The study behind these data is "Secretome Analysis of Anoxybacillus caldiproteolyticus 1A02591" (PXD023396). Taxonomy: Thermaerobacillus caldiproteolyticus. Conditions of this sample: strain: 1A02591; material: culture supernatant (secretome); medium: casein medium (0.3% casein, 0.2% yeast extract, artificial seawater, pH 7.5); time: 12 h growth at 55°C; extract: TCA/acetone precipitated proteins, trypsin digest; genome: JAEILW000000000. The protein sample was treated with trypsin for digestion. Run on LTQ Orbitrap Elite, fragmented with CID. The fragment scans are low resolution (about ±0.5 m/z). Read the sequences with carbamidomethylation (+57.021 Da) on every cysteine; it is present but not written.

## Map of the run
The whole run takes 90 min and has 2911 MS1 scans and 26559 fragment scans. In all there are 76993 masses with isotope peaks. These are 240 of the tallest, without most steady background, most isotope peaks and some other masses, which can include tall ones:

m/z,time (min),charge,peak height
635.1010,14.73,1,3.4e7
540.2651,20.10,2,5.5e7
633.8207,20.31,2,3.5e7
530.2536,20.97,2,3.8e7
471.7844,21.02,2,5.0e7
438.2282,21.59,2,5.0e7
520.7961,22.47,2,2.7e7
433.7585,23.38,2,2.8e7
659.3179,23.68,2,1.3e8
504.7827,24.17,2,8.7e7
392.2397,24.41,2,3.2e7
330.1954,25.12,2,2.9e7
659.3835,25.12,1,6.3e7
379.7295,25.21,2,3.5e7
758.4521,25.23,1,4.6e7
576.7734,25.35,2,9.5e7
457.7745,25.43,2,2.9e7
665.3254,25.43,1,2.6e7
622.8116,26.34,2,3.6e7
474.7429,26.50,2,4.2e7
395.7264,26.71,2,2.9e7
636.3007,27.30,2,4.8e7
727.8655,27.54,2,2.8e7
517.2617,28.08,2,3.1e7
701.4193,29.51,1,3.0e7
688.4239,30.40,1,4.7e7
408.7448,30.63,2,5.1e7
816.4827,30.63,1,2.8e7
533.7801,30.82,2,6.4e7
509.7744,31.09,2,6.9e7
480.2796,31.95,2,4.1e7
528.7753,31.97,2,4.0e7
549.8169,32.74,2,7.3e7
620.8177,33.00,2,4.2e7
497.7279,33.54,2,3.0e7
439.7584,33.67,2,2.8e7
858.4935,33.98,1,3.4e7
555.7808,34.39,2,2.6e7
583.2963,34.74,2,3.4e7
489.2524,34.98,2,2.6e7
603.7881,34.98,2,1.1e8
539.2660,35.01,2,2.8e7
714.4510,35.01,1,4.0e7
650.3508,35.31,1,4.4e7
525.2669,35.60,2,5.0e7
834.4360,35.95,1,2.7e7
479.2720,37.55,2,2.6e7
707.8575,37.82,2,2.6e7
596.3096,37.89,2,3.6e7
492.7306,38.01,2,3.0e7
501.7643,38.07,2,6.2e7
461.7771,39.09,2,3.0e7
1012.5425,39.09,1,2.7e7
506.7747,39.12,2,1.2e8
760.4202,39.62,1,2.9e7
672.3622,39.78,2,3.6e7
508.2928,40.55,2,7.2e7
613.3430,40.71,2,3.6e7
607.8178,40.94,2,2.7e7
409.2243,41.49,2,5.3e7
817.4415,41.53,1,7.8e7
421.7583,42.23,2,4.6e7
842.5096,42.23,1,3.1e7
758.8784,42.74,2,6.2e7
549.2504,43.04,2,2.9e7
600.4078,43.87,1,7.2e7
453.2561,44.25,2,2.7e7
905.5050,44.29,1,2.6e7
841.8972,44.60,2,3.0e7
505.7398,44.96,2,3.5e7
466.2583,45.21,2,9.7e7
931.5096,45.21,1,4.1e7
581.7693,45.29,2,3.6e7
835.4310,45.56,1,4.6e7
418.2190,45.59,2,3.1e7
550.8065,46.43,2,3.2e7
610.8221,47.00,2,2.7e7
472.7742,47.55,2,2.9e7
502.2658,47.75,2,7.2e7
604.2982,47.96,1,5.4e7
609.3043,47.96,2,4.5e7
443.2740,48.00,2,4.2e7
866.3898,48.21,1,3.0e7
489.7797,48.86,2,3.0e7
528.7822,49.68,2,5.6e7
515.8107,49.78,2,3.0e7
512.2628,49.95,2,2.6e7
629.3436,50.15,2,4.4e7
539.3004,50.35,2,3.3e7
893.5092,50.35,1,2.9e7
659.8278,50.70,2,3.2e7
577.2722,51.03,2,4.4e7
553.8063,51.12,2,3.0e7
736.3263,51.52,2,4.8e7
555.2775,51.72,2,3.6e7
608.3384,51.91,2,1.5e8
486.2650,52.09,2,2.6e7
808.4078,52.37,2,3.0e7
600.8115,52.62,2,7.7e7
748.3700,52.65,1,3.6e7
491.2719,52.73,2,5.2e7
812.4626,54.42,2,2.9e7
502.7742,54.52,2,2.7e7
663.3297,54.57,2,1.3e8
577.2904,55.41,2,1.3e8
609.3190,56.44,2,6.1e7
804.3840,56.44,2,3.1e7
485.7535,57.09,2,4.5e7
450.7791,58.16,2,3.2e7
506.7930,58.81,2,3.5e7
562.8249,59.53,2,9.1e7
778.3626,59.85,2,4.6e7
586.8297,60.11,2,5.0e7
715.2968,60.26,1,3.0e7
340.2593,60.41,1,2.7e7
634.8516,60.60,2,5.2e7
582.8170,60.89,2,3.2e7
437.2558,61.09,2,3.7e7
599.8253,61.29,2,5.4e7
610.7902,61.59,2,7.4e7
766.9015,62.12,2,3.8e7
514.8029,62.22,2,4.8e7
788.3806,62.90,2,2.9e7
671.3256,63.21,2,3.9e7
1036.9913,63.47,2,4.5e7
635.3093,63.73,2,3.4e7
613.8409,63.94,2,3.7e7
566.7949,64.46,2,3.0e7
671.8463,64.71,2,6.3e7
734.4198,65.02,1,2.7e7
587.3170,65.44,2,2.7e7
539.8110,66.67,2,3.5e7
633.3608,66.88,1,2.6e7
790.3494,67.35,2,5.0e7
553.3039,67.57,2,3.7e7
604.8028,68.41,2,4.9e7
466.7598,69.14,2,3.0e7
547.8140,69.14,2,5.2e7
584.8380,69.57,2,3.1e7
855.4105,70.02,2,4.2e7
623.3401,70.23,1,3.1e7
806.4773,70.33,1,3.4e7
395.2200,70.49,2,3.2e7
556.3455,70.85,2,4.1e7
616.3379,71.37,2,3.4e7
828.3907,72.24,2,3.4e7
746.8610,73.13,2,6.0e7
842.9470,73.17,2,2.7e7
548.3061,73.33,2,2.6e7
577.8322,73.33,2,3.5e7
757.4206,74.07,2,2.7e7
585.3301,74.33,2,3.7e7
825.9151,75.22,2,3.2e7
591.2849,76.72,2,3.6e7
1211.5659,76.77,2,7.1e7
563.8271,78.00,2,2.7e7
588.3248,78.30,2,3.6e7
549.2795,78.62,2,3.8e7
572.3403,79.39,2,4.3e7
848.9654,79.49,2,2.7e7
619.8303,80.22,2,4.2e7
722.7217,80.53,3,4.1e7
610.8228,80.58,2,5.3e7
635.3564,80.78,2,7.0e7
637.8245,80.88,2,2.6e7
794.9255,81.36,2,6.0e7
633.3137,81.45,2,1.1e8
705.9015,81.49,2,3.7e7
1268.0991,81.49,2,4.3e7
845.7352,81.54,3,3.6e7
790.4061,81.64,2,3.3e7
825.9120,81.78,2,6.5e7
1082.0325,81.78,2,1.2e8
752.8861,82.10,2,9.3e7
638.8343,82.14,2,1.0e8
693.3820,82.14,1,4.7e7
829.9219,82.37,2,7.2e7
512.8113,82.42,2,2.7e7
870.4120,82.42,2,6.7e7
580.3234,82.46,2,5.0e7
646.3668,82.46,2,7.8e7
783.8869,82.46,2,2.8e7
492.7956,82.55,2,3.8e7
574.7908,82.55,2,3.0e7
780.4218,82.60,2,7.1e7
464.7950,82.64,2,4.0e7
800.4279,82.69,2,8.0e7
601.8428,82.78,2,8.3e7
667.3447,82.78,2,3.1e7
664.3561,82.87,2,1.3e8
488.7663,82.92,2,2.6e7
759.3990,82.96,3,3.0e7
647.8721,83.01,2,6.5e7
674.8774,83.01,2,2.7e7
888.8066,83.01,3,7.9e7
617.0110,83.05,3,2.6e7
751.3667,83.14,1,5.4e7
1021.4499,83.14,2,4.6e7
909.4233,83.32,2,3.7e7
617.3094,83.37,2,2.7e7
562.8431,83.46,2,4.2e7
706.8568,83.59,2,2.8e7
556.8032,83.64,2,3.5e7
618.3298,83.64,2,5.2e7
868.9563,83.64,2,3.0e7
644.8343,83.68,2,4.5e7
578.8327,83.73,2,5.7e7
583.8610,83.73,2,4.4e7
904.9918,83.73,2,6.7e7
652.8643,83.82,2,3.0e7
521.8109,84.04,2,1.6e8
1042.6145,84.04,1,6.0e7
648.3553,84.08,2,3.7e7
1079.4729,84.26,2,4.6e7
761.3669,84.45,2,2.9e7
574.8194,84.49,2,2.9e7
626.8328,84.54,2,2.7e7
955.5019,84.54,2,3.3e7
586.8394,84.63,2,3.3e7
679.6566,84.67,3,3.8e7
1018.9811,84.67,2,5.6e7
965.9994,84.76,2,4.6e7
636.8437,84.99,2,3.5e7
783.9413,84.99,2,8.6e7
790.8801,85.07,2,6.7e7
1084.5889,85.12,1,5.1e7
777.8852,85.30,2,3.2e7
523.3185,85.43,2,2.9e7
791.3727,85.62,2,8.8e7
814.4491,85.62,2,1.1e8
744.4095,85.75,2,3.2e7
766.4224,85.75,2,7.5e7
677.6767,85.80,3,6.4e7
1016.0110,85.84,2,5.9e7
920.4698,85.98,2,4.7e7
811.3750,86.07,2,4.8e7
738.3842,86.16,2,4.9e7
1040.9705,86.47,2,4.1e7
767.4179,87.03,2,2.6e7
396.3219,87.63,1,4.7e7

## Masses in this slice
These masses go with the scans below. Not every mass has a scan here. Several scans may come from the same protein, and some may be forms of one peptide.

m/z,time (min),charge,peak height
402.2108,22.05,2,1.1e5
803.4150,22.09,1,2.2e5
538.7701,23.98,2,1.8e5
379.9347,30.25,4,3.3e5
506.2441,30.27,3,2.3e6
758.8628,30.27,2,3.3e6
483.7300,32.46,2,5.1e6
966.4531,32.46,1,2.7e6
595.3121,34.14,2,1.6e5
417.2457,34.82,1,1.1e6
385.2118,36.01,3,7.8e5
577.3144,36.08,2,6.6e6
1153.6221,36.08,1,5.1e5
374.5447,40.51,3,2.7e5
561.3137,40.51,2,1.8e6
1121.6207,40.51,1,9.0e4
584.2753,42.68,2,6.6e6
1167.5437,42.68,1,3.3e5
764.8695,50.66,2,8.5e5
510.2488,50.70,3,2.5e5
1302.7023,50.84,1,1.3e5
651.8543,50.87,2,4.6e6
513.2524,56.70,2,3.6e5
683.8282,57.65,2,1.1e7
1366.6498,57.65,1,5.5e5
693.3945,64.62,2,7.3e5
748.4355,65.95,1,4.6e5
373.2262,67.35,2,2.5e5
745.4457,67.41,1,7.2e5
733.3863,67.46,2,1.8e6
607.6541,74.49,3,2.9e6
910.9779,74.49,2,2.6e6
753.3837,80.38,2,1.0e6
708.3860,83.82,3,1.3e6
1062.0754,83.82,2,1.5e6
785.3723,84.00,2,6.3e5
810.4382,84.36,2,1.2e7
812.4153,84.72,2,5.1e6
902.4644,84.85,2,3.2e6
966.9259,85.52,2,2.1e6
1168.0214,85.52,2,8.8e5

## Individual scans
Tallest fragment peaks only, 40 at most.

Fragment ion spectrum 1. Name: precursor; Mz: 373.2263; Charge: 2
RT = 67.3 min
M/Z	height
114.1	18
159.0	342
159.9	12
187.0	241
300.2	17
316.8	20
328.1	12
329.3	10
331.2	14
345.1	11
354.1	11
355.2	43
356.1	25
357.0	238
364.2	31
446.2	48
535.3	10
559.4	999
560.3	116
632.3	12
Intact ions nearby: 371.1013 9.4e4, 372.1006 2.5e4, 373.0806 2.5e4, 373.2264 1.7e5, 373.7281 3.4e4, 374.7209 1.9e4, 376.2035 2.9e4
Ions assigned: 559.4 [y5]; 159.0 [a2]; 187.0 [b2]; 560.3 [y5 13C]; 446.2 [y4]; 364.2 [precursor-H2O++]; 300.2 [b3]; 331.2 [y3]
Ranking:
#1 SVLDALK (very strong)
From: Glutamyl-tRNA(Gln) amidotransferase subunit A (gatA, A0A7V9ZA08, Thermaerobacillus caldiproteolyticus)

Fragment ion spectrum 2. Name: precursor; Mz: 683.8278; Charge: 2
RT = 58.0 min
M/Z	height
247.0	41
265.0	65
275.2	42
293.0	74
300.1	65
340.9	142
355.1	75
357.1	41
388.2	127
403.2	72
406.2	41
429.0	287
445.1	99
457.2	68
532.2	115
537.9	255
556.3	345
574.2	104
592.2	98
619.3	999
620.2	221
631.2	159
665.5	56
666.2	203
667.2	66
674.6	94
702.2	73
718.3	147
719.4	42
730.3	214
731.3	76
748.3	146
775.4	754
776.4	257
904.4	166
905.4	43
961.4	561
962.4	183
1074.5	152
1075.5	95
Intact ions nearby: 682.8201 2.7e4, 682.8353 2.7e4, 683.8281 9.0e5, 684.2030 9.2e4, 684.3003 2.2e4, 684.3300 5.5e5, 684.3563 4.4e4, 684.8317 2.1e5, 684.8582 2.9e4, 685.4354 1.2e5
Ions assigned: 619.3 [y5]; 775.4 [y7]; 961.4 [y9]; 776.4 [y7 13C]; 537.9 [y10++]; 620.2 [y5 13C]; 730.3 [b7-H2O]; 962.4 [y9 13C]; 904.4 [y8]; 631.2 [b6-H2O]; 1074.5 [y10]; 718.3 [y6]; 748.3 [b7]; 388.2 [b3-H2O]; 532.2 [y4]; 574.2 [b5-H2O]; 445.1 [b4-H2O]; 592.2 [b5]; 1075.5 [y10 13C]; 674.6 [precursor-H2O++]; 731.3 [b7-H2O 13C]; 293.0 [b2]; 403.2 [y3]; 265.0 [a2]; 905.4 [y8 13C]; 719.4 [y6 13C]; 275.2 [b2-H2O]; 406.2 [b3]
Ranking:
#1 EYLGEGVSEEVR (very strong)
From: Glutamyl-tRNA(Gln) amidotransferase subunit A (gatA, A0A7V9ZA08, Thermaerobacillus caldiproteolyticus)

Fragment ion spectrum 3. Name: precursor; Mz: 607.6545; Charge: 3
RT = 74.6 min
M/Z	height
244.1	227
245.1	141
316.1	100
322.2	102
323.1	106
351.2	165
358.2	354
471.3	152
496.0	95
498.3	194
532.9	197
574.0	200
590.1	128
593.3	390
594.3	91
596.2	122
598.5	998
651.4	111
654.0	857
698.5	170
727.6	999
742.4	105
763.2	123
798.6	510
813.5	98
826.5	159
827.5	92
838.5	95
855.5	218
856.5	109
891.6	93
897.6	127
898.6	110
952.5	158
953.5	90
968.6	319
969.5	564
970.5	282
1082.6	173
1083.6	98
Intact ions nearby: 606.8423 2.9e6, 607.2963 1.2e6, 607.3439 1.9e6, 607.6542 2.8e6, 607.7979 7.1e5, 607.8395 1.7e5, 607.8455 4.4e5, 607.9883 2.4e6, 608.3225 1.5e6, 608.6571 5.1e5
Ions assigned: 727.6 [y13++]; 654.0 [y12++]; 798.6 [y15++]; 593.3 [y5]; 574.0 [y11++]; 532.9 [y15+++]; 498.3 [b5-NH3]; 1082.6 [b11-H2O]; 351.2 [b4-NH3]; 763.2 [y14++]; 1083.6 [b11-H2O 13C]; 496.0 [y9++ or y4]; 891.6 [y8]; 594.3 [y5 13C]
Ranking:
#1 QPAAFCGVVGLKPTYGR (very strong)
From: Glutamyl-tRNA(Gln) amidotransferase subunit A (gatA, A0A7V9ZA08, Thermaerobacillus caldiproteolyticus)

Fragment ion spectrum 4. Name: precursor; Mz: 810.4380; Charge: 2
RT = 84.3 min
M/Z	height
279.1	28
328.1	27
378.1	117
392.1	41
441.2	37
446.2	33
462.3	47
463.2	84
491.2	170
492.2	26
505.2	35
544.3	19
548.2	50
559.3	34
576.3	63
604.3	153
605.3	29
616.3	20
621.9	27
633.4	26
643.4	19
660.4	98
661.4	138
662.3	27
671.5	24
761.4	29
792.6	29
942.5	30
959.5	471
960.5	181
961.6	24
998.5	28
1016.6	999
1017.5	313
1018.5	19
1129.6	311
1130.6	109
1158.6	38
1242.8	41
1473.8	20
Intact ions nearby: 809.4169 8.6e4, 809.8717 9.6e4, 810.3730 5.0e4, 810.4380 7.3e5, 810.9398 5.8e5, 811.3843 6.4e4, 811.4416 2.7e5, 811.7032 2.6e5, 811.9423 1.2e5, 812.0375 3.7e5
Ions assigned: 1016.6 [y10]; 959.5 [y9]; 1017.5 [y10 13C]; 1129.6 [y11]; 960.5 [b9]; 491.2 [b4]; 604.3 [b5]; 661.4 [b6]; 378.1 [b3]; 1130.6 [y11 13C]; 660.4 [y6]; 463.2 [a4]; 576.3 [a5]; 462.3 [y4]; 1242.8 [y12]; 1158.6 [b11]; 761.4 [y7]; 605.3 [b5 13C]; 998.5 [y10-H2O]; 279.1 [b2]; 621.9 [y12++]; 662.3 [b6 13C]; 492.2 [b4 13C]; 633.4 [a6]; 671.5 [y13++]; 961.6 [b9 13C]; 1473.8 [b14]
Ranking:
#1 YDVIIGPTTPTPAFK (very strong)
From: Glutamyl-tRNA(Gln) amidotransferase subunit A (gatA, A0A7V9ZA08, Thermaerobacillus caldiproteolyticus)

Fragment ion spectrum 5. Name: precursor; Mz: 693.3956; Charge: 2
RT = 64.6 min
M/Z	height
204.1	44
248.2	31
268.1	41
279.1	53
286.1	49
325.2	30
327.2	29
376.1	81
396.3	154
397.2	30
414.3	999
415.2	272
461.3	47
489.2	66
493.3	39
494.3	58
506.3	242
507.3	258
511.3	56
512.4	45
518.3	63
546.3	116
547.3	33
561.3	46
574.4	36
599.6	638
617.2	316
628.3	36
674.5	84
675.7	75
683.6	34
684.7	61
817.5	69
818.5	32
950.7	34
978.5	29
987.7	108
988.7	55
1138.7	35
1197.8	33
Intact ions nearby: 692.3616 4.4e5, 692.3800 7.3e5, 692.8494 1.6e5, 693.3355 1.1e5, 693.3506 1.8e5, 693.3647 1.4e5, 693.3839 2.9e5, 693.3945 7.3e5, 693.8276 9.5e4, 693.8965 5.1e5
Ions assigned: 599.6 [y11++]; 987.7 [y9]; 817.5 [y7]; 494.3 [y9++]; 988.7 [y9 13C]; 286.1 [b3]; 268.1 [b3-H2O]; 574.4 [y5]; 1138.7 [b11]; 1197.8 [y11]; 818.5 [y7 13C]; 248.2 [y2]
Ranking:
#1 GMPIGIKDNIVTK (very strong)
From: Glutamyl-tRNA(Gln) amidotransferase subunit A (gatA, A0A7V9ZA08, Thermaerobacillus caldiproteolyticus)

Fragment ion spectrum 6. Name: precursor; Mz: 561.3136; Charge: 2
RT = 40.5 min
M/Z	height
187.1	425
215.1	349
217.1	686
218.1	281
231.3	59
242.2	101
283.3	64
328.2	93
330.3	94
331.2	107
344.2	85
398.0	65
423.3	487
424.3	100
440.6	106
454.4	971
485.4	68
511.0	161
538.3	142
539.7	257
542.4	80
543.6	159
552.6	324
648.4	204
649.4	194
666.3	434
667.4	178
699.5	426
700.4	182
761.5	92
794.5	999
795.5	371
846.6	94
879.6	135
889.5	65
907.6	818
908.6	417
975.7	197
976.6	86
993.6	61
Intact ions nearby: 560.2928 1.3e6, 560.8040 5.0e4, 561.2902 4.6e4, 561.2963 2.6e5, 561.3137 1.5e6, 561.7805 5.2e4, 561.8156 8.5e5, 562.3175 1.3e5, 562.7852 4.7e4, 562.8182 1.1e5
Ions assigned: 794.5 [y6]; 454.4 [y7++]; 907.6 [y7]; 423.3 [y3]; 666.3 [y5]; 699.5 [b6]; 187.1 [a2]; 908.6 [y7 13C]; 795.5 [y6 13C]; 215.1 [b2]; 552.6 [precursor-H2O++]; 648.4 [y5-H2O]; 975.7 [b8]; 700.4 [b6 13C]; 667.4 [y5 13C]; 511.0 [y8++]; 538.3 [y4]; 424.3 [y3 13C]; 846.6 [b7]; 328.2 [b3]; 976.6 [b8 13C]; 889.5 [y7-H2O]; 398.0 [y6++]
Ranking:
#1 TLIKQDFEK (very strong)
From: Glutamyl-tRNA(Gln) amidotransferase subunit A (gatA, A0A7V9ZA08, Thermaerobacillus caldiproteolyticus)

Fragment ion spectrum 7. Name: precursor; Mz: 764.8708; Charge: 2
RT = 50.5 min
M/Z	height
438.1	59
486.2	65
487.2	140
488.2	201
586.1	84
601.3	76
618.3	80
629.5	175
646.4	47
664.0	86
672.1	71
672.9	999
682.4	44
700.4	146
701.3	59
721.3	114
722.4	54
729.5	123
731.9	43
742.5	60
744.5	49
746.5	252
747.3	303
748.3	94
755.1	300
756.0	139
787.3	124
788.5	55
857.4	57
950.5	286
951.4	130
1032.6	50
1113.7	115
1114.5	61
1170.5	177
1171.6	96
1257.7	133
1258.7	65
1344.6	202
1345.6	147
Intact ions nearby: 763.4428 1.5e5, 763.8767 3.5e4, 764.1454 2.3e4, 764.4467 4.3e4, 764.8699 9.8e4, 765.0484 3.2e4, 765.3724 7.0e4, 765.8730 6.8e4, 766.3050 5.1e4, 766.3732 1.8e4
Ions assigned: 672.9 [y11++]; 950.5 [y7]; 1344.6 [y11]; 1170.5 [y9]; 629.5 [y10++]; 1345.6 [y11 13C]; 1257.7 [y10]; 951.4 [y7 13C]; 787.3 [y6]; 729.5 [y12++]; 1171.6 [y9 13C]; 664.0 [y11-H2O++]; 601.3 [y4]; 1258.7 [y10 13C]; 438.1 [y3]; 857.4 [b8]; 788.5 [y6 13C]
Ranking:
#1 ALSSGYYDAYYKK (very strong)
From: Glutamyl-tRNA(Gln) amidotransferase subunit A (gatA, A0A7V9ZA08, Thermaerobacillus caldiproteolyticus)

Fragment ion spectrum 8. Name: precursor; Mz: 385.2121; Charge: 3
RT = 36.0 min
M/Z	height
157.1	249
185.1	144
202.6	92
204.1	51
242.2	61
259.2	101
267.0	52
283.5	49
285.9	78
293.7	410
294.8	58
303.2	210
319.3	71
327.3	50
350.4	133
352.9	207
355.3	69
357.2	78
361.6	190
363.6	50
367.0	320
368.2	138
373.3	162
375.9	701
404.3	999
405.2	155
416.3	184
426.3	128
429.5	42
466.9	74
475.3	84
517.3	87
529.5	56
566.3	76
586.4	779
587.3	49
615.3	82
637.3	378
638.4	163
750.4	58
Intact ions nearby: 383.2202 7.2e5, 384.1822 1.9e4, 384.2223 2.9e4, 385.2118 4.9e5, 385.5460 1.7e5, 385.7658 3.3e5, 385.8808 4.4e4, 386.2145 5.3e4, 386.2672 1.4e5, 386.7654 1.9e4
Ions assigned: 404.3 [y4]; 375.9 [b7++]; 637.3 [b6]; 367.0 [b7-H2O++]; 303.2 [y3]; 638.4 [b6 13C]; 405.2 [y4 13C]; 426.3 [b8++]; 259.2 [y5++]; 202.6 [y4++]; 517.3 [y5]; 566.3 [b5]; 466.9 [b9-H2O++]; 319.3 [b6++]; 750.4 [b7]; 204.1 [y2]
Ranking:
#1 LHEADAITVGK (very strong)
From: Glutamyl-tRNA(Gln) amidotransferase subunit A (gatA, A0A7V9ZA08, Thermaerobacillus caldiproteolyticus)

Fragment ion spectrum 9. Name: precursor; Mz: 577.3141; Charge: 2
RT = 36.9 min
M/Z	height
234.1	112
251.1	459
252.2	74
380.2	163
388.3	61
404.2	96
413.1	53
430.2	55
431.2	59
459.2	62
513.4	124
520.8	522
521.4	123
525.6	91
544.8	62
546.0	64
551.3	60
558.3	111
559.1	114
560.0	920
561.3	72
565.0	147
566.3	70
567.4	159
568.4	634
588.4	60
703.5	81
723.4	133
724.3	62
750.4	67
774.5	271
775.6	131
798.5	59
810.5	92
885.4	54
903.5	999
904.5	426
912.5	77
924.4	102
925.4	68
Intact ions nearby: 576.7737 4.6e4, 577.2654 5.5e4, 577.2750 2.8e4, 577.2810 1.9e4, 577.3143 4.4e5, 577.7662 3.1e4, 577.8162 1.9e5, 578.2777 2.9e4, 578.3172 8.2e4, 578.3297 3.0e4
The same neutral mass as scan 8, at another charge. Shared peaks include that scan's b5, b7 and y4.
Ions assigned: 903.5 [y9]; 568.4 [precursor-H2O++]; 520.8 [y10++]; 251.1 [b2]; 904.5 [y9 13C]; 774.5 [y8]; 380.2 [b3]; 775.6 [y8 13C]; 234.1 [b2-NH3]; 404.2 [y4]; 703.5 [y7]; 566.3 [b5]; 750.4 [b7]; 588.4 [y6]; 885.4 [y9-H2O]
Ranking:
#1 LHEADAITVGK (very strong)
From: Glutamyl-tRNA(Gln) amidotransferase subunit A (gatA, A0A7V9ZA08, Thermaerobacillus caldiproteolyticus)

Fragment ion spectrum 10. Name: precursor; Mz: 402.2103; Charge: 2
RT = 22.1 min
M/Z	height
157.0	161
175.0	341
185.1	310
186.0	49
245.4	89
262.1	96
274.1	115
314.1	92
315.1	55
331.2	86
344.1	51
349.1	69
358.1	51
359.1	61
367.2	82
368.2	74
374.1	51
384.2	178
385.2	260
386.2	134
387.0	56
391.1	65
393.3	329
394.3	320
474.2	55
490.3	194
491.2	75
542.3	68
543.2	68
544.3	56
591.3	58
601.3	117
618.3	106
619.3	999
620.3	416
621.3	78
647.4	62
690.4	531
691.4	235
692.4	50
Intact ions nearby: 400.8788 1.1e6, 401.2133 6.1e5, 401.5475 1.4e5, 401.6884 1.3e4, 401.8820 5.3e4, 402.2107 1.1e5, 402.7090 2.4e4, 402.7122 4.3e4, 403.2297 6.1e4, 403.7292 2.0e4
Ions assigned: 619.3 [y5]; 690.4 [y6]; 620.3 [y5 13C]; 393.3 [precursor-H2O++]; 185.1 [b2]; 385.2 [a4]; 691.4 [y6 13C]; 490.3 [y4]; 157.0 [a2]; 601.3 [y5-H2O]; 262.1 [y2]; 314.1 [b3]; 491.2 [y4 13C]; 542.3 [b5]; 391.1 [y3]; 374.1 [y3-NH3]
Ranking:
#1 IAEVEDK (strong)
From: Glutamyl-tRNA(Gln) amidotransferase subunit A (gatA, A0A7V9ZA08, Thermaerobacillus caldiproteolyticus)

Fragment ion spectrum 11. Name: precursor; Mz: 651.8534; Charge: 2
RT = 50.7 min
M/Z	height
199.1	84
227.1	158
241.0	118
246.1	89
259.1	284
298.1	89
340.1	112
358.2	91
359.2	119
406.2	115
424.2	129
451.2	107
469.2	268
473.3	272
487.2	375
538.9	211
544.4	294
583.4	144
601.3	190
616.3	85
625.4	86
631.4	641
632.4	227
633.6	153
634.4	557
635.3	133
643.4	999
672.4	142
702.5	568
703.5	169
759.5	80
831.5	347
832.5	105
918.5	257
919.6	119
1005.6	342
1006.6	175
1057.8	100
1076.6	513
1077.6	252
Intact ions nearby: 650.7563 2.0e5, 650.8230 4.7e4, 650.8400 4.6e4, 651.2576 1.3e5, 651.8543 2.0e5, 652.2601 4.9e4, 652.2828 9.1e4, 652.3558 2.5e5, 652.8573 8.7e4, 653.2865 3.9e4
Ions assigned: 631.4 [y6]; 702.5 [y7]; 1076.6 [y11]; 831.5 [y8]; 1005.6 [y10]; 544.4 [y5]; 473.3 [y4]; 918.5 [y9]; 1077.6 [y11 13C]; 632.4 [y6 13C]; 538.9 [y11++]; 601.3 [b6]; 1006.6 [y10 13C]; 703.5 [y7 13C]; 227.1 [b2]; 583.4 [b6-H2O]; 672.4 [b7]; 919.6 [y9 13C]; 359.2 [y3]; 832.5 [y8 13C]; 298.1 [b3]; 246.1 [y2]; 199.1 [a2]; 759.5 [b8]
Ranking:
#1 LLASSEASANLAR (very strong)
From: Glutamyl-tRNA(Gln) amidotransferase subunit A (gatA, A0A7V9ZA08, Thermaerobacillus caldiproteolyticus)

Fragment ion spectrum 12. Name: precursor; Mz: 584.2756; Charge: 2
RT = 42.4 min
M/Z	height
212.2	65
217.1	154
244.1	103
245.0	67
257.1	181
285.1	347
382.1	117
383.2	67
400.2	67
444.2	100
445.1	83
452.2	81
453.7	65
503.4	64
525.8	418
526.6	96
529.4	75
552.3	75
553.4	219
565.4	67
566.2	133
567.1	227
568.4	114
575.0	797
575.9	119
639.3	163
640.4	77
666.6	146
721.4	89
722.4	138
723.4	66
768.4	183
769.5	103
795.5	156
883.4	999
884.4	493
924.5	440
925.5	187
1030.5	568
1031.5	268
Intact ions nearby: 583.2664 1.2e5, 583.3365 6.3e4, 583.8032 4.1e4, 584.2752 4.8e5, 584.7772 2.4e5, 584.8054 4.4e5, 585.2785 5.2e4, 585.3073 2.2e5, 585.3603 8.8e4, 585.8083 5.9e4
Ions assigned: 883.4 [y7]; 575.0 [precursor-H2O++]; 1030.5 [y8]; 884.4 [y7 13C]; 285.1 [b2]; 1031.5 [y8 13C]; 768.4 [y6]; 257.1 [a2]; 639.3 [y5]; 382.1 [b3-H2O]; 769.5 [y6 13C]; 640.4 [y5 13C]; 529.4 [b4]; 552.3 [y4]; 400.2 [b3]
Ranking:
#1 HFDESTIYR (very strong)
From: Glutamyl-tRNA(Gln) amidotransferase subunit A (gatA, A0A7V9ZA08, Thermaerobacillus caldiproteolyticus)

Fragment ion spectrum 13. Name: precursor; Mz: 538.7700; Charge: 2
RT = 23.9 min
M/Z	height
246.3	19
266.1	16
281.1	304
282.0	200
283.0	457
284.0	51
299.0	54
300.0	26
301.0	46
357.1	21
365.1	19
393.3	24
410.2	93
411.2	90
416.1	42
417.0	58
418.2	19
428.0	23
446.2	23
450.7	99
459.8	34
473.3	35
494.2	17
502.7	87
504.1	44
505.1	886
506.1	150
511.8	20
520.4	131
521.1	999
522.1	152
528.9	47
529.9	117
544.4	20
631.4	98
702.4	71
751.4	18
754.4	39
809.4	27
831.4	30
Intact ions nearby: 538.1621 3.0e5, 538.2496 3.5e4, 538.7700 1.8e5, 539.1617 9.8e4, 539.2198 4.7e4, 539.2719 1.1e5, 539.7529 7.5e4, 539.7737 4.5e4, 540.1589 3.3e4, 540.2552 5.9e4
Relative to scan 11, this peptide measures about 226.17 Da lighter. Shared peaks include that scan's y4, y5, y6 and y7. Moved by the same mass: scan 11's b7 to 446.2 (b5 here).
Ions assigned: 529.9 [precursor-H2O++]; 450.7 [y9-H2O++]; 631.4 [y6]; 702.4 [y7]; 473.3 [y4]; 459.8 [y9++]; 446.2 [b5]; 357.1 [b4-H2O]; 544.4 [y5]
Ranking:
#1 ASSEASANLAR (strong)
From: Glutamyl-tRNA(Gln) amidotransferase subunit A (gatA, A0A7V9ZA08, Thermaerobacillus caldiproteolyticus)

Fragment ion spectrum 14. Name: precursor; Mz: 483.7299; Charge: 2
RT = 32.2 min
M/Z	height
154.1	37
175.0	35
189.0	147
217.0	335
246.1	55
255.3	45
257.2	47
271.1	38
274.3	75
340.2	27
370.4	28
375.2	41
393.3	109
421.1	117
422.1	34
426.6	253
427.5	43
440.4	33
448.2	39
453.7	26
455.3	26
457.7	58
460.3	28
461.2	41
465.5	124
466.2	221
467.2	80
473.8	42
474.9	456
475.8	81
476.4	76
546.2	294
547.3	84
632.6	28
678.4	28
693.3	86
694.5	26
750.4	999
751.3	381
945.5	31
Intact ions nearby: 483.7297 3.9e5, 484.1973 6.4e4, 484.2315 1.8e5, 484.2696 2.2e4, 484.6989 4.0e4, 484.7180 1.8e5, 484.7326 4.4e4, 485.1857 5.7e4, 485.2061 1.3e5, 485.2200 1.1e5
Ions assigned: 750.4 [y7]; 474.9 [precursor-H2O++]; 751.3 [y7 13C]; 217.0 [b2]; 546.2 [y5]; 189.0 [a2]; 421.1 [b4]; 693.3 [y6]; 547.3 [y5 13C]; 461.2 [b5-NH3]; 375.2 [y3]; 422.1 [b4 13C]; 440.4 [y8++]; 460.3 [b5-H2O]; 694.5 [y6 13C]
Ranking:
#1 SEGFGNEVK (very strong)
From: Glutamyl-tRNA(Gln) amidotransferase subunit A (gatA, A0A7V9ZA08, Thermaerobacillus caldiproteolyticus)

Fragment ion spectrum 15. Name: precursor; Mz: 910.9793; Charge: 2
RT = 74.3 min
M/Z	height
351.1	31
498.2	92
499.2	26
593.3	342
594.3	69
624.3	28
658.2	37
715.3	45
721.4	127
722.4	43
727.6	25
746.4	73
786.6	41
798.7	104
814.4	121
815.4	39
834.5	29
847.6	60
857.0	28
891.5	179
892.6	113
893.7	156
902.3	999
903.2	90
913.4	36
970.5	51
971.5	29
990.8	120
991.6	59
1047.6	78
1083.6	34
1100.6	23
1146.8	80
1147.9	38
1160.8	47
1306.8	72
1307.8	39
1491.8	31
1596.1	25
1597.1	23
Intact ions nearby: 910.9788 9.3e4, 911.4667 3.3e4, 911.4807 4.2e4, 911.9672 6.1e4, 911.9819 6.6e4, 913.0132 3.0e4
The same neutral mass as scan 3, at another charge and at about the same time. Recurring here: scan 3's y5, y8, y13++ and y15++.
Ions assigned: 902.3 [precursor-H2O++]; 593.3 [y5]; 891.5 [y8]; 721.4 [y6]; 814.4 [b8-NH3]; 990.8 [y9]; 892.6 [y8 13C]; 798.7 [y15++]; 498.2 [b5-NH3]; 1146.8 [y11]; 1306.8 [y12]; 594.3 [y5 13C]; 991.6 [y9 13C]; 970.5 [b10-NH3]; 715.3 [b7-NH3]; 722.4 [y6 13C]; 815.4 [b8-NH3 13C]; 1147.9 [y11 13C]; 658.2 [b6-NH3]; 913.4 [b9-NH3]; 1083.6 [b11-NH3]; 351.1 [b4-NH3]; 834.5 [y7]; 971.5 [b10-NH3 13C]; 499.2 [b5-NH3 13C]; 727.6 [y13++]; 1100.6 [b11]
Ranking:
#1 QPAAFCGVVGLKPTYGR (very strong)
From: Glutamyl-tRNA(Gln) amidotransferase subunit A (gatA, A0A7V9ZA08, Thermaerobacillus caldiproteolyticus)

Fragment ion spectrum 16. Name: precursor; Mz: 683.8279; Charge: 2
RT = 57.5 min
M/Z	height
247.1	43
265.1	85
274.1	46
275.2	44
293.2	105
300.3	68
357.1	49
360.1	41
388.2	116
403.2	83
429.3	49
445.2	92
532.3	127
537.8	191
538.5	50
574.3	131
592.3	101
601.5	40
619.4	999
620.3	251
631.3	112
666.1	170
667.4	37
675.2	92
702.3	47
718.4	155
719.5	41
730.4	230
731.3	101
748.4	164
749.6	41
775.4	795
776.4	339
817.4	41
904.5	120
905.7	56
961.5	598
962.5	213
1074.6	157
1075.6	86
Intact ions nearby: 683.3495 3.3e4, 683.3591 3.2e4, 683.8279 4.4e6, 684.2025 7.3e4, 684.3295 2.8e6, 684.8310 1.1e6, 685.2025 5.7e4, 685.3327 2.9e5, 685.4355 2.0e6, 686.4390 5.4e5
Same precursor as scan 2. Recurring here: that scan's y4, y5, y6, y7, y8, y9, y10 and y10++.
Ions assigned: 619.4 [y5]; 775.4 [y7]; 961.5 [y9]; 776.4 [y7 13C]; 620.3 [y5 13C]; 730.4 [b7-H2O]; 962.5 [y9 13C]; 537.8 [y10++]; 748.4 [b7]; 1074.6 [y10]; 718.4 [y6]; 574.3 [b5-H2O]; 532.3 [y4]; 904.5 [y8]; 388.2 [b3-H2O]; 631.3 [b6-H2O]; 293.2 [b2]; 731.3 [b7-H2O 13C]; 592.3 [b5]; 445.2 [b4-H2O]; 1075.6 [y10 13C]; 265.1 [a2]; 403.2 [y3]; 274.1 [y2]; 817.4 [b8-H2O]; 719.5 [y6 13C]
Ranking:
#1 EYLGEGVSEEVR (very strong)
From: Glutamyl-tRNA(Gln) amidotransferase subunit A (gatA, A0A7V9ZA08, Thermaerobacillus caldiproteolyticus)

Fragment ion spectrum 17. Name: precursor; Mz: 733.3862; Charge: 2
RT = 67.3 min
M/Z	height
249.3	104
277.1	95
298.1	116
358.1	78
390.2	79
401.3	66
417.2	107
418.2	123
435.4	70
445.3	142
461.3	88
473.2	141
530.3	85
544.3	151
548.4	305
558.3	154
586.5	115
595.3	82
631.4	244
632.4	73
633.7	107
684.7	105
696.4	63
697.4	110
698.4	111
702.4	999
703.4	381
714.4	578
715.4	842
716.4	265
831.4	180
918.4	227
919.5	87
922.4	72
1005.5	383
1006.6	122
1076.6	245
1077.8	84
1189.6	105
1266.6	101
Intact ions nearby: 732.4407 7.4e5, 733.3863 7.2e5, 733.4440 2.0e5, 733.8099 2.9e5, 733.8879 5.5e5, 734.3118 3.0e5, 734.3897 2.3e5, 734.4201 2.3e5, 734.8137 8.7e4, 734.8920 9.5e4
Relative to scan 11, this peptide measures about 163.07 Da heavier. Shared peaks include that scan's y4, y5, y6, y7, y8, y9, y10 and y11. Moved by the same mass: scan 11's b2 to 390.2 (b3 here), b3 to 461.3 (b4 here), b8 to 922.4 (b9 here).
Ions assigned: 702.4 [y7]; 1005.5 [y10]; 703.4 [y7 13C]; 548.4 [b5]; 1076.6 [y11]; 631.4 [y6]; 918.4 [y9]; 831.4 [y8]; 544.3 [y5]; 473.2 [y4]; 1006.6 [y10 13C]; 586.5 [y12-H2O++]; 1189.6 [y12]; 249.3 [a2]; 277.1 [b2]; 461.3 [b4]; 919.5 [y9 13C]; 530.3 [b5-H2O]; 595.3 [y12++]; 390.2 [b3]; 632.4 [y6 13C]; 922.4 [b9]
Ranking:
#1 YLLASSEASANLAR (very strong)
From: Glutamyl-tRNA(Gln) amidotransferase subunit A (gatA, A0A7V9ZA08, Thermaerobacillus caldiproteolyticus)

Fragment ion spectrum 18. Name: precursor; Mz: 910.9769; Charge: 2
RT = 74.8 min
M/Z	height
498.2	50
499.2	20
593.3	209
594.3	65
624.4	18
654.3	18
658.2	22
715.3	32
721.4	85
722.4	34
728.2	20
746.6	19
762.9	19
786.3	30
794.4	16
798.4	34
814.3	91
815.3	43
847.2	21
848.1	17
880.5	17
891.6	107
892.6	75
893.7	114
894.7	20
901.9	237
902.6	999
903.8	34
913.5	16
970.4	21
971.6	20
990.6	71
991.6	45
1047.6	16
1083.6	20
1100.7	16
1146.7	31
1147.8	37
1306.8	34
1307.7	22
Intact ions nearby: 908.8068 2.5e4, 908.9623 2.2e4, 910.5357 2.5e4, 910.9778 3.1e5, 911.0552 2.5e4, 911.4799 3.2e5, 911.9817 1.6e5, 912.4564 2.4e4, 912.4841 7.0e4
The same neutral mass as scan 3, in a different charge state and at about the same time. The peaks in common include that scan's y5, y8 and y15++.
Ions assigned: 901.9 [precursor-H2O++]; 593.3 [y5]; 891.6 [y8]; 814.3 [b8-NH3]; 721.4 [y6]; 892.6 [y8 13C]; 990.6 [y9]; 594.3 [y5 13C]; 498.2 [b5-NH3]; 991.6 [y9 13C]; 815.3 [b8-NH3 13C]; 798.4 [y15++]; 722.4 [y6 13C]; 1306.8 [y12]; 715.3 [b7-NH3]; 1146.7 [y11]; 658.2 [b6-NH3]; 970.4 [b10-NH3]; 1083.6 [b11-NH3]; 499.2 [b5-NH3 13C]; 1100.7 [b11]
Ranking:
#1 QPAAFCGVVGLKPTYGR (very strong)
From: Glutamyl-tRNA(Gln) amidotransferase subunit A (gatA, A0A7V9ZA08, Thermaerobacillus caldiproteolyticus)

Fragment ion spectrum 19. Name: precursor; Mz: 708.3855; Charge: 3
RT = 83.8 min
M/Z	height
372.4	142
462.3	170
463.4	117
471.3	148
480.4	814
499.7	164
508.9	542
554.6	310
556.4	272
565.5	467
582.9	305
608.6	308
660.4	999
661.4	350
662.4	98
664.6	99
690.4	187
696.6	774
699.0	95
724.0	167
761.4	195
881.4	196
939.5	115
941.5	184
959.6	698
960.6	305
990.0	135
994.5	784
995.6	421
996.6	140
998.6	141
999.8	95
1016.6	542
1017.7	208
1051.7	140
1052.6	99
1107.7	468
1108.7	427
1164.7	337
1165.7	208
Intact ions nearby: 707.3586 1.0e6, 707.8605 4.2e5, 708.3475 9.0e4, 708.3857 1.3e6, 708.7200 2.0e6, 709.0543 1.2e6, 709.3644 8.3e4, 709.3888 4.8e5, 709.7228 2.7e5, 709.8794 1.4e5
Compared with scan 4, this peptide measures about 503.27 Da heavier. Recurring here: scan 4's y4, y6, y7, y9 and y10. Shifted by that mass: that scan's b3 to 881.4 (b7 here), b4 to 994.5 (b8 here), b5 to 1107.7 (b9 here), b6 to 1164.7 (b10 here).
Ions assigned: 660.4 [y6]; 480.4 [y9++]; 994.5 [b8]; 959.6 [y9]; 508.9 [y10++]; 1016.6 [y10]; 1107.7 [b9]; 565.5 [y11++]; 995.6 [b8 13C]; 661.4 [y6 13C]; 1164.7 [b10]; 554.6 [b9++]; 960.6 [y9 13C]; 582.9 [b10++]; 556.4 [y11-H2O++]; 1017.7 [y10 13C]; 1165.7 [b10 13C]; 881.4 [b7]; 761.4 [y7]; 941.5 [y9-H2O]; 462.3 [y4]; 471.3 [y9-H2O++]; 998.6 [y10-H2O]; 999.8 [y10-H2O 13C]
Ranking:
#1 VFEKYDVIIGPTTPTPAFK (strong)
From: Glutamyl-tRNA(Gln) amidotransferase subunit A (gatA, A0A7V9ZA08, Thermaerobacillus caldiproteolyticus)

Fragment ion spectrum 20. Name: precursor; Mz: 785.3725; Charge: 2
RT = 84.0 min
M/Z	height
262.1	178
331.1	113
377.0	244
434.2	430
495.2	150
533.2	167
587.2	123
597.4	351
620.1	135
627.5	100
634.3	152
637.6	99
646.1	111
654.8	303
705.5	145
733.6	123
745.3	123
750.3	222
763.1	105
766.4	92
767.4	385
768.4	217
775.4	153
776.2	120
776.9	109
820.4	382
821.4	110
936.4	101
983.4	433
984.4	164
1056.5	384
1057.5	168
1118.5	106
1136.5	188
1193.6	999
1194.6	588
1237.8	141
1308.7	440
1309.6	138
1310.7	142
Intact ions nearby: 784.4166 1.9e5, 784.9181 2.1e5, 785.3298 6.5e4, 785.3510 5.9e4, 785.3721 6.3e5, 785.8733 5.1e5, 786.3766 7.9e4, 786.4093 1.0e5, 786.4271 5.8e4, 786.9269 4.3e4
Ions assigned: 1193.6 [y10]; 1194.6 [y10 13C]; 1308.7 [y11]; 983.4 [y8]; 434.2 [y3]; 820.4 [y7]; 597.4 [y10++]; 654.8 [y11++]; 377.0 [b3]; 750.3 [b6]; 1136.5 [b10]; 262.1 [b2]; 533.2 [y4]; 984.4 [y8 13C]; 634.3 [y5]; 1309.6 [y11 13C]; 587.2 [b5]; 821.4 [y7 13C]; 1118.5 [b10-H2O]; 936.4 [b8]
Ranking:
#1 NFDPIYDATVMQR (very strong)
From: Glutamyl-tRNA(Gln) amidotransferase subunit A (gatA, A0A7V9ZA08, Thermaerobacillus caldiproteolyticus)

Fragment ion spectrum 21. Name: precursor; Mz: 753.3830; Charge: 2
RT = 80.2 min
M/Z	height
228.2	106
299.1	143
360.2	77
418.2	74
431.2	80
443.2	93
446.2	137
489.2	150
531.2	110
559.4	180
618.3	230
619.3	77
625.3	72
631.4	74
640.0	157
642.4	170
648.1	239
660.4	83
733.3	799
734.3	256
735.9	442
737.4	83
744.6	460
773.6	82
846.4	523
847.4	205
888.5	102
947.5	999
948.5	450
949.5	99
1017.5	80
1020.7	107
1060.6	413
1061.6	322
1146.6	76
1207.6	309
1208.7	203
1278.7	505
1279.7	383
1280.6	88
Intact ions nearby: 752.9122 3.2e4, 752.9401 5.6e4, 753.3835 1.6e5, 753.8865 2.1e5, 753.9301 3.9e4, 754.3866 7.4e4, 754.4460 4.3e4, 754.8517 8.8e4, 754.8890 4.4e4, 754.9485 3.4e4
Ions assigned: 947.5 [y8]; 733.3 [y6]; 846.4 [y7]; 1278.7 [y11]; 744.6 [precursor-H2O++]; 948.5 [y8 13C]; 1060.6 [y9]; 1279.7 [y11 13C]; 1061.6 [y9 13C]; 1207.6 [y10]; 734.3 [y6 13C]; 618.3 [y5]; 847.4 [y7 13C]; 1208.7 [y10 13C]; 559.4 [b5]; 642.4 [b6-H2O]; 640.0 [y11++]; 489.2 [y4]; 299.1 [b3]; 446.2 [b4]; 531.2 [y9++ or a5]; 228.2 [b2]; 888.5 [b8]; 660.4 [b6]; 773.6 [b7]; 1017.5 [b9]; 360.2 [y3]; 619.3 [y5 13C]; 1146.6 [b10]; 418.2 [a4]
Ranking:
#1 VQAFLTLDEENAR (very strong)
From: Glutamyl-tRNA(Gln) amidotransferase subunit A (gatA, A0A7V9ZA08, Thermaerobacillus caldiproteolyticus)

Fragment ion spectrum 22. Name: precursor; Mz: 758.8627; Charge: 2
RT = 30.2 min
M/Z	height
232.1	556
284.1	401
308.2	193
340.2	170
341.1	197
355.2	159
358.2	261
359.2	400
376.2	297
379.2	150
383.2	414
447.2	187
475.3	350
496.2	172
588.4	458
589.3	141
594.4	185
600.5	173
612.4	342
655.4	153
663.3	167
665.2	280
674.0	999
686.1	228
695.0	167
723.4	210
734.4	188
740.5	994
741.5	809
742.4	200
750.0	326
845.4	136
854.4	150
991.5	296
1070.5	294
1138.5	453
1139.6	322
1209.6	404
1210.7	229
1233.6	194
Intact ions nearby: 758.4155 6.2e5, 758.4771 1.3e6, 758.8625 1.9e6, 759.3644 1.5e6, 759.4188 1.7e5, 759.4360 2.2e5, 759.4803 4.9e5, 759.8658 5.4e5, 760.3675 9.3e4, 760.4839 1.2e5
Ions assigned: 674.0 [y11++]; 1138.5 [y9]; 1209.6 [y10]; 284.1 [y2]; 750.0 [precursor-H2O++]; 1139.6 [y9 13C]; 991.5 [y8]; 1070.5 [b10]; 1210.7 [y10 13C]; 686.1 [b12++]; 1233.6 [b11]; 308.2 [b3]; 734.4 [y6]; 447.2 [y3]; 496.2 [y8++]; 663.3 [y5]; 655.4 [b6]; 854.4 [b8]; 379.2 [b4]; 845.4 [y7-NH3]
Ranking:
#1 VAHAFEQATDYHK (very strong)
From: Glutamyl-tRNA(Gln) amidotransferase subunit A (gatA, A0A7V9ZA08, Thermaerobacillus caldiproteolyticus)

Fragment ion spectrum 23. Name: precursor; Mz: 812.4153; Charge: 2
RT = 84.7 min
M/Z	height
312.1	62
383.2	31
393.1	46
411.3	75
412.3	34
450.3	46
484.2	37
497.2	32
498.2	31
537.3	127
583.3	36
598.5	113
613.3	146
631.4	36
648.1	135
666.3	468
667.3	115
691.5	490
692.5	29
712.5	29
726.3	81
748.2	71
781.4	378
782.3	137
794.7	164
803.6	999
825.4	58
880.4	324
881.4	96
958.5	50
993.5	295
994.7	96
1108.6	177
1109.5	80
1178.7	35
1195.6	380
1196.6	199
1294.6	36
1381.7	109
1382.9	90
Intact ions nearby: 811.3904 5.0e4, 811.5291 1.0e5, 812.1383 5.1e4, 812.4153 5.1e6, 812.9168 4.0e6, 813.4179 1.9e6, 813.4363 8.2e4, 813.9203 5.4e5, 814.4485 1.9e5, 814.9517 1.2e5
Ions assigned: 803.6 [precursor-H2O++]; 691.5 [y12++]; 666.3 [y5]; 1195.6 [y10]; 781.4 [y6]; 880.4 [y7]; 993.5 [y8]; 1196.6 [y10 13C]; 1108.6 [y9]; 613.3 [b6-H2O]; 782.3 [y6 13C]; 648.1 [y11++]; 537.3 [y4]; 667.3 [y5 13C]; 598.5 [y10++]; 1381.7 [y12]; 994.7 [y8 13C]; 881.4 [y7 13C]; 1382.9 [y12 13C]; 726.3 [b7-H2O]; 1109.5 [y9 13C]; 411.3 [b4-H2O]; 312.1 [b3-H2O]; 825.4 [b8-H2O]; 958.5 [b9]; 450.3 [y3]; 631.4 [b6]; 1294.6 [y11]; 497.2 [y8++]
Ranking:
#1 EISVSDLVDESFKR (very strong)
From: Glutamyl-tRNA(Gln) amidotransferase subunit A (gatA, A0A7V9ZA08, Thermaerobacillus caldiproteolyticus)

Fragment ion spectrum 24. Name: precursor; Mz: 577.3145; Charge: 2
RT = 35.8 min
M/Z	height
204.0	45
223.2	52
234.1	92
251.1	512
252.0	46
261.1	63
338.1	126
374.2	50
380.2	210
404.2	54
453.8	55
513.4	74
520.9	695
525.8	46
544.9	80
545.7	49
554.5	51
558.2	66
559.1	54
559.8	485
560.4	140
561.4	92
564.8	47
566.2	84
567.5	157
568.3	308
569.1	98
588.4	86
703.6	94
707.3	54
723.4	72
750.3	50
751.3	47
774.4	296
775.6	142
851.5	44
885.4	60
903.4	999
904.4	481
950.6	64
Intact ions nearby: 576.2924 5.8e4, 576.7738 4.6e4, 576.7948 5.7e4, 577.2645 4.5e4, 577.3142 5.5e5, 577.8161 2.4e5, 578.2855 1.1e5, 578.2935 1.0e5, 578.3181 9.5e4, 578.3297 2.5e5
Same neutral mass as scan 8, in a different charge state and at about the same time. The peaks in common include that scan's b5, b7, y2 and y4.
Ions assigned: 903.4 [y9]; 520.9 [y10++]; 251.1 [b2]; 904.4 [y9 13C]; 568.3 [precursor-H2O++]; 774.4 [y8]; 380.2 [b3]; 775.6 [y8 13C]; 703.6 [y7]; 588.4 [y6]; 566.2 [b5]; 950.6 [b9]; 885.4 [y9-H2O]; 404.2 [y4]; 223.2 [a2]; 750.3 [b7]; 204.0 [y2]; 851.5 [b8]
Ranking:
#1 LHEADAITVGK (very strong)
From: Glutamyl-tRNA(Gln) amidotransferase subunit A (gatA, A0A7V9ZA08, Thermaerobacillus caldiproteolyticus)

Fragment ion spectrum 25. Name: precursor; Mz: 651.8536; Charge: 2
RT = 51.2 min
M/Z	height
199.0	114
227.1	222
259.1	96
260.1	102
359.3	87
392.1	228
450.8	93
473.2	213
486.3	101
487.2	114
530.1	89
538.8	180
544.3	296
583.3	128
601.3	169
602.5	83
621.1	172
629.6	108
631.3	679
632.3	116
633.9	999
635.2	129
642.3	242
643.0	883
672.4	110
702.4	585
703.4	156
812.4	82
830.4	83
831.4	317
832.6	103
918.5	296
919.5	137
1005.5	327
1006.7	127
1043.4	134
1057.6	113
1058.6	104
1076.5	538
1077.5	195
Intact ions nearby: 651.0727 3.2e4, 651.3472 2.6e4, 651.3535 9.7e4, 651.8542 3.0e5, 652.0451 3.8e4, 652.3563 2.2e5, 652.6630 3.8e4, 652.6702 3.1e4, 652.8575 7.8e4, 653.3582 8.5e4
The same precursor as scan 11. Shared peaks include that scan's y5, y6, y7, y8, y9, y10, y11 and y11++.
Ions assigned: 643.0 [precursor-H2O++]; 631.3 [y6]; 702.4 [y7]; 1076.5 [y11]; 1005.5 [y10]; 831.4 [y8]; 544.3 [y5]; 918.5 [y9]; 227.1 [b2]; 473.2 [y4]; 1077.5 [y11 13C]; 538.8 [y11++]; 601.3 [b6]; 703.4 [y7 13C]; 919.5 [y9 13C]; 583.3 [b6-H2O]; 1006.7 [y10 13C]; 632.3 [y6 13C]; 1057.6 [b11]; 672.4 [b7]; 832.6 [y8 13C]; 359.3 [y3]; 830.4 [b9]; 812.4 [b9-H2O]
Ranking:
#1 LLASSEASANLAR (very strong)
From: Glutamyl-tRNA(Gln) amidotransferase subunit A (gatA, A0A7V9ZA08, Thermaerobacillus caldiproteolyticus)

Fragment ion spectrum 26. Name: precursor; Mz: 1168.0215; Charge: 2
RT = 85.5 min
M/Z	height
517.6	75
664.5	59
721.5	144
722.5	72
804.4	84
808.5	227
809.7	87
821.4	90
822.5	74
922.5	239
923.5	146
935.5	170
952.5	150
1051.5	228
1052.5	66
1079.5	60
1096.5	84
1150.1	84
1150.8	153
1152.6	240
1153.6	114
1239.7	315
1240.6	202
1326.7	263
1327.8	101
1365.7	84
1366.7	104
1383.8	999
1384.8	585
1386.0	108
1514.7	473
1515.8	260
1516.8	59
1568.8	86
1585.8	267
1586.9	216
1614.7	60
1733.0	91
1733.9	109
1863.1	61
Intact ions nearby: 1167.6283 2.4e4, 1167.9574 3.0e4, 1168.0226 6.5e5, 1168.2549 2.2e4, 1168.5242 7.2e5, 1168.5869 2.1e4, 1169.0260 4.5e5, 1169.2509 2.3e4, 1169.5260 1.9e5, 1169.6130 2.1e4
Ions assigned: 1383.8 [y13]; 1384.8 [y13 13C]; 1514.7 [y14]; 1239.7 [y11]; 1585.8 [y15]; 1326.7 [y12]; 1515.8 [y14 13C]; 1152.6 [y10]; 922.5 [y8]; 1051.5 [y9]; 808.5 [y7]; 1586.9 [y15 13C]; 1240.6 [y11 13C]; 935.5 [b8-NH3]; 952.5 [b8]; 923.5 [y8 13C]; 721.5 [y6]; 1153.6 [y10 13C]; 1733.9 [y16 13C]; 1366.7 [y13-NH3]; 1327.8 [y12 13C]; 1733.0 [y16]; 821.4 [b7]; 809.7 [y7 13C]; 1568.8 [y15-NH3]; 804.4 [b7-NH3]; 1365.7 [y13-H2O]; 1096.5 [b10]; 1052.5 [y9 13C]; 1614.7 [b15]; 1079.5 [b10-NH3]; 664.5 [y5]
Ranking:
#1 LNMDEFAMGSSTENSGFQLTR (very strong)
From: Glutamyl-tRNA(Gln) amidotransferase subunit A (gatA, A0A7V9ZA08, Thermaerobacillus caldiproteolyticus)

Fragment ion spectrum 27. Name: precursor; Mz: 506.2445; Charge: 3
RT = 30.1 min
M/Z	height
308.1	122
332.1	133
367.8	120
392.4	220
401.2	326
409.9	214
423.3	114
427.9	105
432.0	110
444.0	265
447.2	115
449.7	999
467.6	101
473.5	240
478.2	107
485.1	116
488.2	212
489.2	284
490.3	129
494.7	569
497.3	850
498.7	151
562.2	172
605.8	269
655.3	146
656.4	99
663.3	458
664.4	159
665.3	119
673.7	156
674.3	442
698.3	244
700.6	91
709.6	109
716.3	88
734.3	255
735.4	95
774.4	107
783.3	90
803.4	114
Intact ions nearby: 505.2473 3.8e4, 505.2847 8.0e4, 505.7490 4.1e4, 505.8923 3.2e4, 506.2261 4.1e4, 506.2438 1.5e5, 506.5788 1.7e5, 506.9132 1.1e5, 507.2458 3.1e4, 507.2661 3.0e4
The same neutral mass as scan 22, at another charge and at about the same time. Recurring here: that scan's b3, b6, y3, y5 and y6.
Ions assigned: 449.7 [y11+++]; 663.3 [y5]; 734.3 [y6]; 392.4 [b7++]; 562.2 [y4]; 664.4 [y5 13C]; 655.3 [b6]; 332.1 [y5++]; 308.1 [b3]; 367.8 [y6++]; 447.2 [y3]; 432.0 [y7++]; 478.2 [b9++]; 427.9 [b8++]; 735.4 [y6 13C]; 783.3 [b7]
Ranking:
#1 VAHAFEQATDYHK (very strong)
From: Glutamyl-tRNA(Gln) amidotransferase subunit A (gatA, A0A7V9ZA08, Thermaerobacillus caldiproteolyticus)

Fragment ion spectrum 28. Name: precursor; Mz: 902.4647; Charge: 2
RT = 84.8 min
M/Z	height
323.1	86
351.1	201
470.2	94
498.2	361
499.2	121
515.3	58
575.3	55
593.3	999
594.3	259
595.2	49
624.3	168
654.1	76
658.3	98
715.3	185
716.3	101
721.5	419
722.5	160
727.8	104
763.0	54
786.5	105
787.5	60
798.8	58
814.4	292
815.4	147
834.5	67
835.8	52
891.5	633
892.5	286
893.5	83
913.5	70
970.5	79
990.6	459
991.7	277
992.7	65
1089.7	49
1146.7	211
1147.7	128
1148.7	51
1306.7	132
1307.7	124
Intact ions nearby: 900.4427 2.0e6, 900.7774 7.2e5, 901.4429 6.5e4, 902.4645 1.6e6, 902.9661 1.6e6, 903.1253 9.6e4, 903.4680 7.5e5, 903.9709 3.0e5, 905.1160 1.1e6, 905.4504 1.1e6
Against scan 18, the neutral mass is about 17.02 Da lighter. Shared peaks include that scan's y5, y6, y8, y9, y11 and y12.
Ions assigned: 593.3 [y5]; 891.5 [y8]; 990.6 [y9]; 721.5 [y6]; 498.2 [b5]; 814.4 [b8]; 892.5 [y8 13C]; 991.7 [y9 13C]; 594.3 [y5 13C]; 1146.7 [y11]; 351.1 [b4]; 715.3 [b7]; 722.5 [y6 13C]; 815.4 [b8 13C]; 1306.7 [y12]; 1147.7 [y11 13C]; 1307.7 [y12 13C]; 499.2 [b5 13C]; 716.3 [b7 13C]; 658.3 [b6]; 470.2 [a5]; 323.1 [a4]; 970.5 [b10]; 654.1 [y12++]; 913.5 [b9]; 834.5 [y7]; 575.3 [y5-H2O]; 763.0 [y14++]; 1089.7 [y10]
Ranking:
#1 (pyro)-QPAAFCGVVGLKPTYGR (very strong)
From: Glutamyl-tRNA(Gln) amidotransferase subunit A (gatA, A0A7V9ZA08, Thermaerobacillus caldiproteolyticus)

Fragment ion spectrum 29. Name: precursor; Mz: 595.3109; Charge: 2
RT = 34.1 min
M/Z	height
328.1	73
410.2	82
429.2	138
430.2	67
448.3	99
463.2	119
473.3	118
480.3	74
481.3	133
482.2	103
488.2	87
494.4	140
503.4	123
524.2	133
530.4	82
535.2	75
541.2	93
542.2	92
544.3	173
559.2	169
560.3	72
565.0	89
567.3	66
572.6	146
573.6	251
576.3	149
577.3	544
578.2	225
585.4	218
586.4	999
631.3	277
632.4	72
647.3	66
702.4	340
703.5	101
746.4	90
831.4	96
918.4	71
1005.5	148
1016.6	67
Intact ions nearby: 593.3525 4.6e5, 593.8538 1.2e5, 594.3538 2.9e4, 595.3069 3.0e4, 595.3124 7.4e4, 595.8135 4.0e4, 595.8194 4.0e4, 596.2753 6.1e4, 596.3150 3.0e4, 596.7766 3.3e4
Against scan 13, the neutral mass is about 113.08 Da heavier. The peaks in common include that scan's y4, y5, y6 and y7. Shifted by that mass: scan 13's b5 to 559.2 (b6 here).
Ions assigned: 586.4 [precursor-H2O++]; 702.4 [y7]; 631.3 [y6]; 544.3 [y5]; 559.2 [b6]; 1005.5 [y10]; 503.4 [y10++]; 473.3 [y4]; 703.5 [y7 13C]; 831.4 [y8 or b9]; 541.2 [b6-H2O]; 488.2 [b5]; 560.3 [b6 13C]; 632.4 [y6 13C]; 918.4 [y9]
Ranking:
#1 LASSEASANLAR (very strong)
From: Glutamyl-tRNA(Gln) amidotransferase subunit A (gatA, A0A7V9ZA08, Thermaerobacillus caldiproteolyticus)

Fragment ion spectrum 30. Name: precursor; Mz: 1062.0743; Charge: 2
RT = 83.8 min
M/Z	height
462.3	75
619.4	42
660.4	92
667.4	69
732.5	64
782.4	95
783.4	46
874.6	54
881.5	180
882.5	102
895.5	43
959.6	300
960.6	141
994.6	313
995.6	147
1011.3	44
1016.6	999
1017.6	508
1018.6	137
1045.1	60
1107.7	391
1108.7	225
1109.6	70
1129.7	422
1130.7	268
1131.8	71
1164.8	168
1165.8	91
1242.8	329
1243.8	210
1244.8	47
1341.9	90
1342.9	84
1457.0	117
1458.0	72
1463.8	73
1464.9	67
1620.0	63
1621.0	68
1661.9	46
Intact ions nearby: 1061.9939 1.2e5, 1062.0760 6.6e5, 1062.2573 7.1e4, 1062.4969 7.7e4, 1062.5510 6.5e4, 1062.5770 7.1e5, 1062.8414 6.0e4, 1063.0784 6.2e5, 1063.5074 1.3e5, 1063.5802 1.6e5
The same neutral mass as scan 19, at another charge and at about the same time. Recurring here: scan 19's b7, b8, b9, b10, y4, y6, y9 and y10.
Ions assigned: 1016.6 [y10]; 1017.6 [y10 13C]; 1129.7 [y11]; 1107.7 [b9]; 1242.8 [y12]; 994.6 [b8]; 959.6 [y9]; 1130.7 [y11 13C]; 1108.7 [b9 13C]; 1243.8 [y12 13C]; 881.5 [b7]; 1164.8 [b10]; 995.6 [b8 13C]; 960.6 [y9 13C]; 1457.0 [y14]; 882.5 [b7 13C]; 782.4 [b6]; 660.4 [y6]; 1165.8 [b10 13C]; 1341.9 [y13]; 1342.9 [y13 13C]; 462.3 [y4]; 1463.8 [b13]; 1458.0 [y14 13C]; 667.4 [b5]; 1621.0 [y15 13C]; 1464.9 [b13 13C]; 732.5 [b13++]; 1620.0 [y15]; 874.6 [y16++]; 1661.9 [b15]; 783.4 [b6 13C]
Ranking:
#1 VFEKYDVIIGPTTPTPAFK (very strong)
From: Glutamyl-tRNA(Gln) amidotransferase subunit A (gatA, A0A7V9ZA08, Thermaerobacillus caldiproteolyticus)

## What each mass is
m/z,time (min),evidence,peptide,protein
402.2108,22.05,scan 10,IAEVEDK,gatA
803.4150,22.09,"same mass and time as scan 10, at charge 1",IAEVEDK,gatA
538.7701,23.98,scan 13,ASSEASANLAR,gatA
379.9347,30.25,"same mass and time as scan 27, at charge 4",VAHAFEQATDYHK,gatA
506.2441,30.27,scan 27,VAHAFEQATDYHK,gatA
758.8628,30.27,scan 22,VAHAFEQATDYHK,gatA
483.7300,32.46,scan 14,SEGFGNEVK,gatA
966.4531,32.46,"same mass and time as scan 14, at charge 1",SEGFGNEVK,gatA
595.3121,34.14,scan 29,LASSEASANLAR,gatA
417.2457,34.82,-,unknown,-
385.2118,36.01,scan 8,LHEADAITVGK,gatA
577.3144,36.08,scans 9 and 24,LHEADAITVGK,gatA
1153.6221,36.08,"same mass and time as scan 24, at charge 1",LHEADAITVGK,gatA
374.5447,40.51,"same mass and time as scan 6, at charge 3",TLIKQDFEK,gatA
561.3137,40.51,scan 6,TLIKQDFEK,gatA
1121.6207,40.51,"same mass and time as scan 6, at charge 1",TLIKQDFEK,gatA
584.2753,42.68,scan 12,HFDESTIYR,gatA
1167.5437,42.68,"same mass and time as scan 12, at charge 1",HFDESTIYR,gatA
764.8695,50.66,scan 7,ALSSGYYDAYYKK,gatA
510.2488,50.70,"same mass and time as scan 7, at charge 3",ALSSGYYDAYYKK,gatA
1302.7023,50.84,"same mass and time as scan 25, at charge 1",LLASSEASANLAR,gatA
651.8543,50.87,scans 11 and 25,LLASSEASANLAR,gatA
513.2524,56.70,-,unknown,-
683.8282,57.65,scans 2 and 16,EYLGEGVSEEVR,gatA
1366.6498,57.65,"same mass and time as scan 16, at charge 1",EYLGEGVSEEVR,gatA
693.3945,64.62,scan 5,GMPIGIKDNIVTK,gatA
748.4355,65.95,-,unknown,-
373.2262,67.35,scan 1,SVLDALK,gatA
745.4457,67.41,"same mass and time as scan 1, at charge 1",SVLDALK,gatA
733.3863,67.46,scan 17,YLLASSEASANLAR,gatA
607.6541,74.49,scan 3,QPAAFCGVVGLKPTYGR,gatA
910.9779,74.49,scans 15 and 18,QPAAFCGVVGLKPTYGR,gatA
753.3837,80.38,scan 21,VQAFLTLDEENAR,gatA
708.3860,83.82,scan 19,VFEKYDVIIGPTTPTPAFK,gatA
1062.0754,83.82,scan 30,VFEKYDVIIGPTTPTPAFK,gatA
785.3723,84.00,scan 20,NFDPIYDATVMQR,gatA
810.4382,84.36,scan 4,YDVIIGPTTPTPAFK,gatA
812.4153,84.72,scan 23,EISVSDLVDESFKR,gatA
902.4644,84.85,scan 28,(pyro)-QPAAFCGVVGLKPTYGR,gatA
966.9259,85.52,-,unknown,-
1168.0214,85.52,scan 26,LNMDEFAMGSSTENSGFQLTR,gatA

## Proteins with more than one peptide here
- Scans 1, 2, 3, 4, 5, 6, 7, 8, 9, 10, 11, 12, 13, 14, 15, 16, 17, 18, 19, 20, 21, 22, 23, 24, 25, 26, 27, 28, 29 and 30: 21 peptides of Glutamyl-tRNA(Gln) amidotransferase subunit A (gatA, A0A7V9ZA08, Thermaerobacillus caldiproteolyticus). These scans cover residues 19-52, 73-85, 98-142, 181-197, 266-277, 279-285, 310-323, 348-356, 365-377, 383-410 and 459-480 of its 485 residues.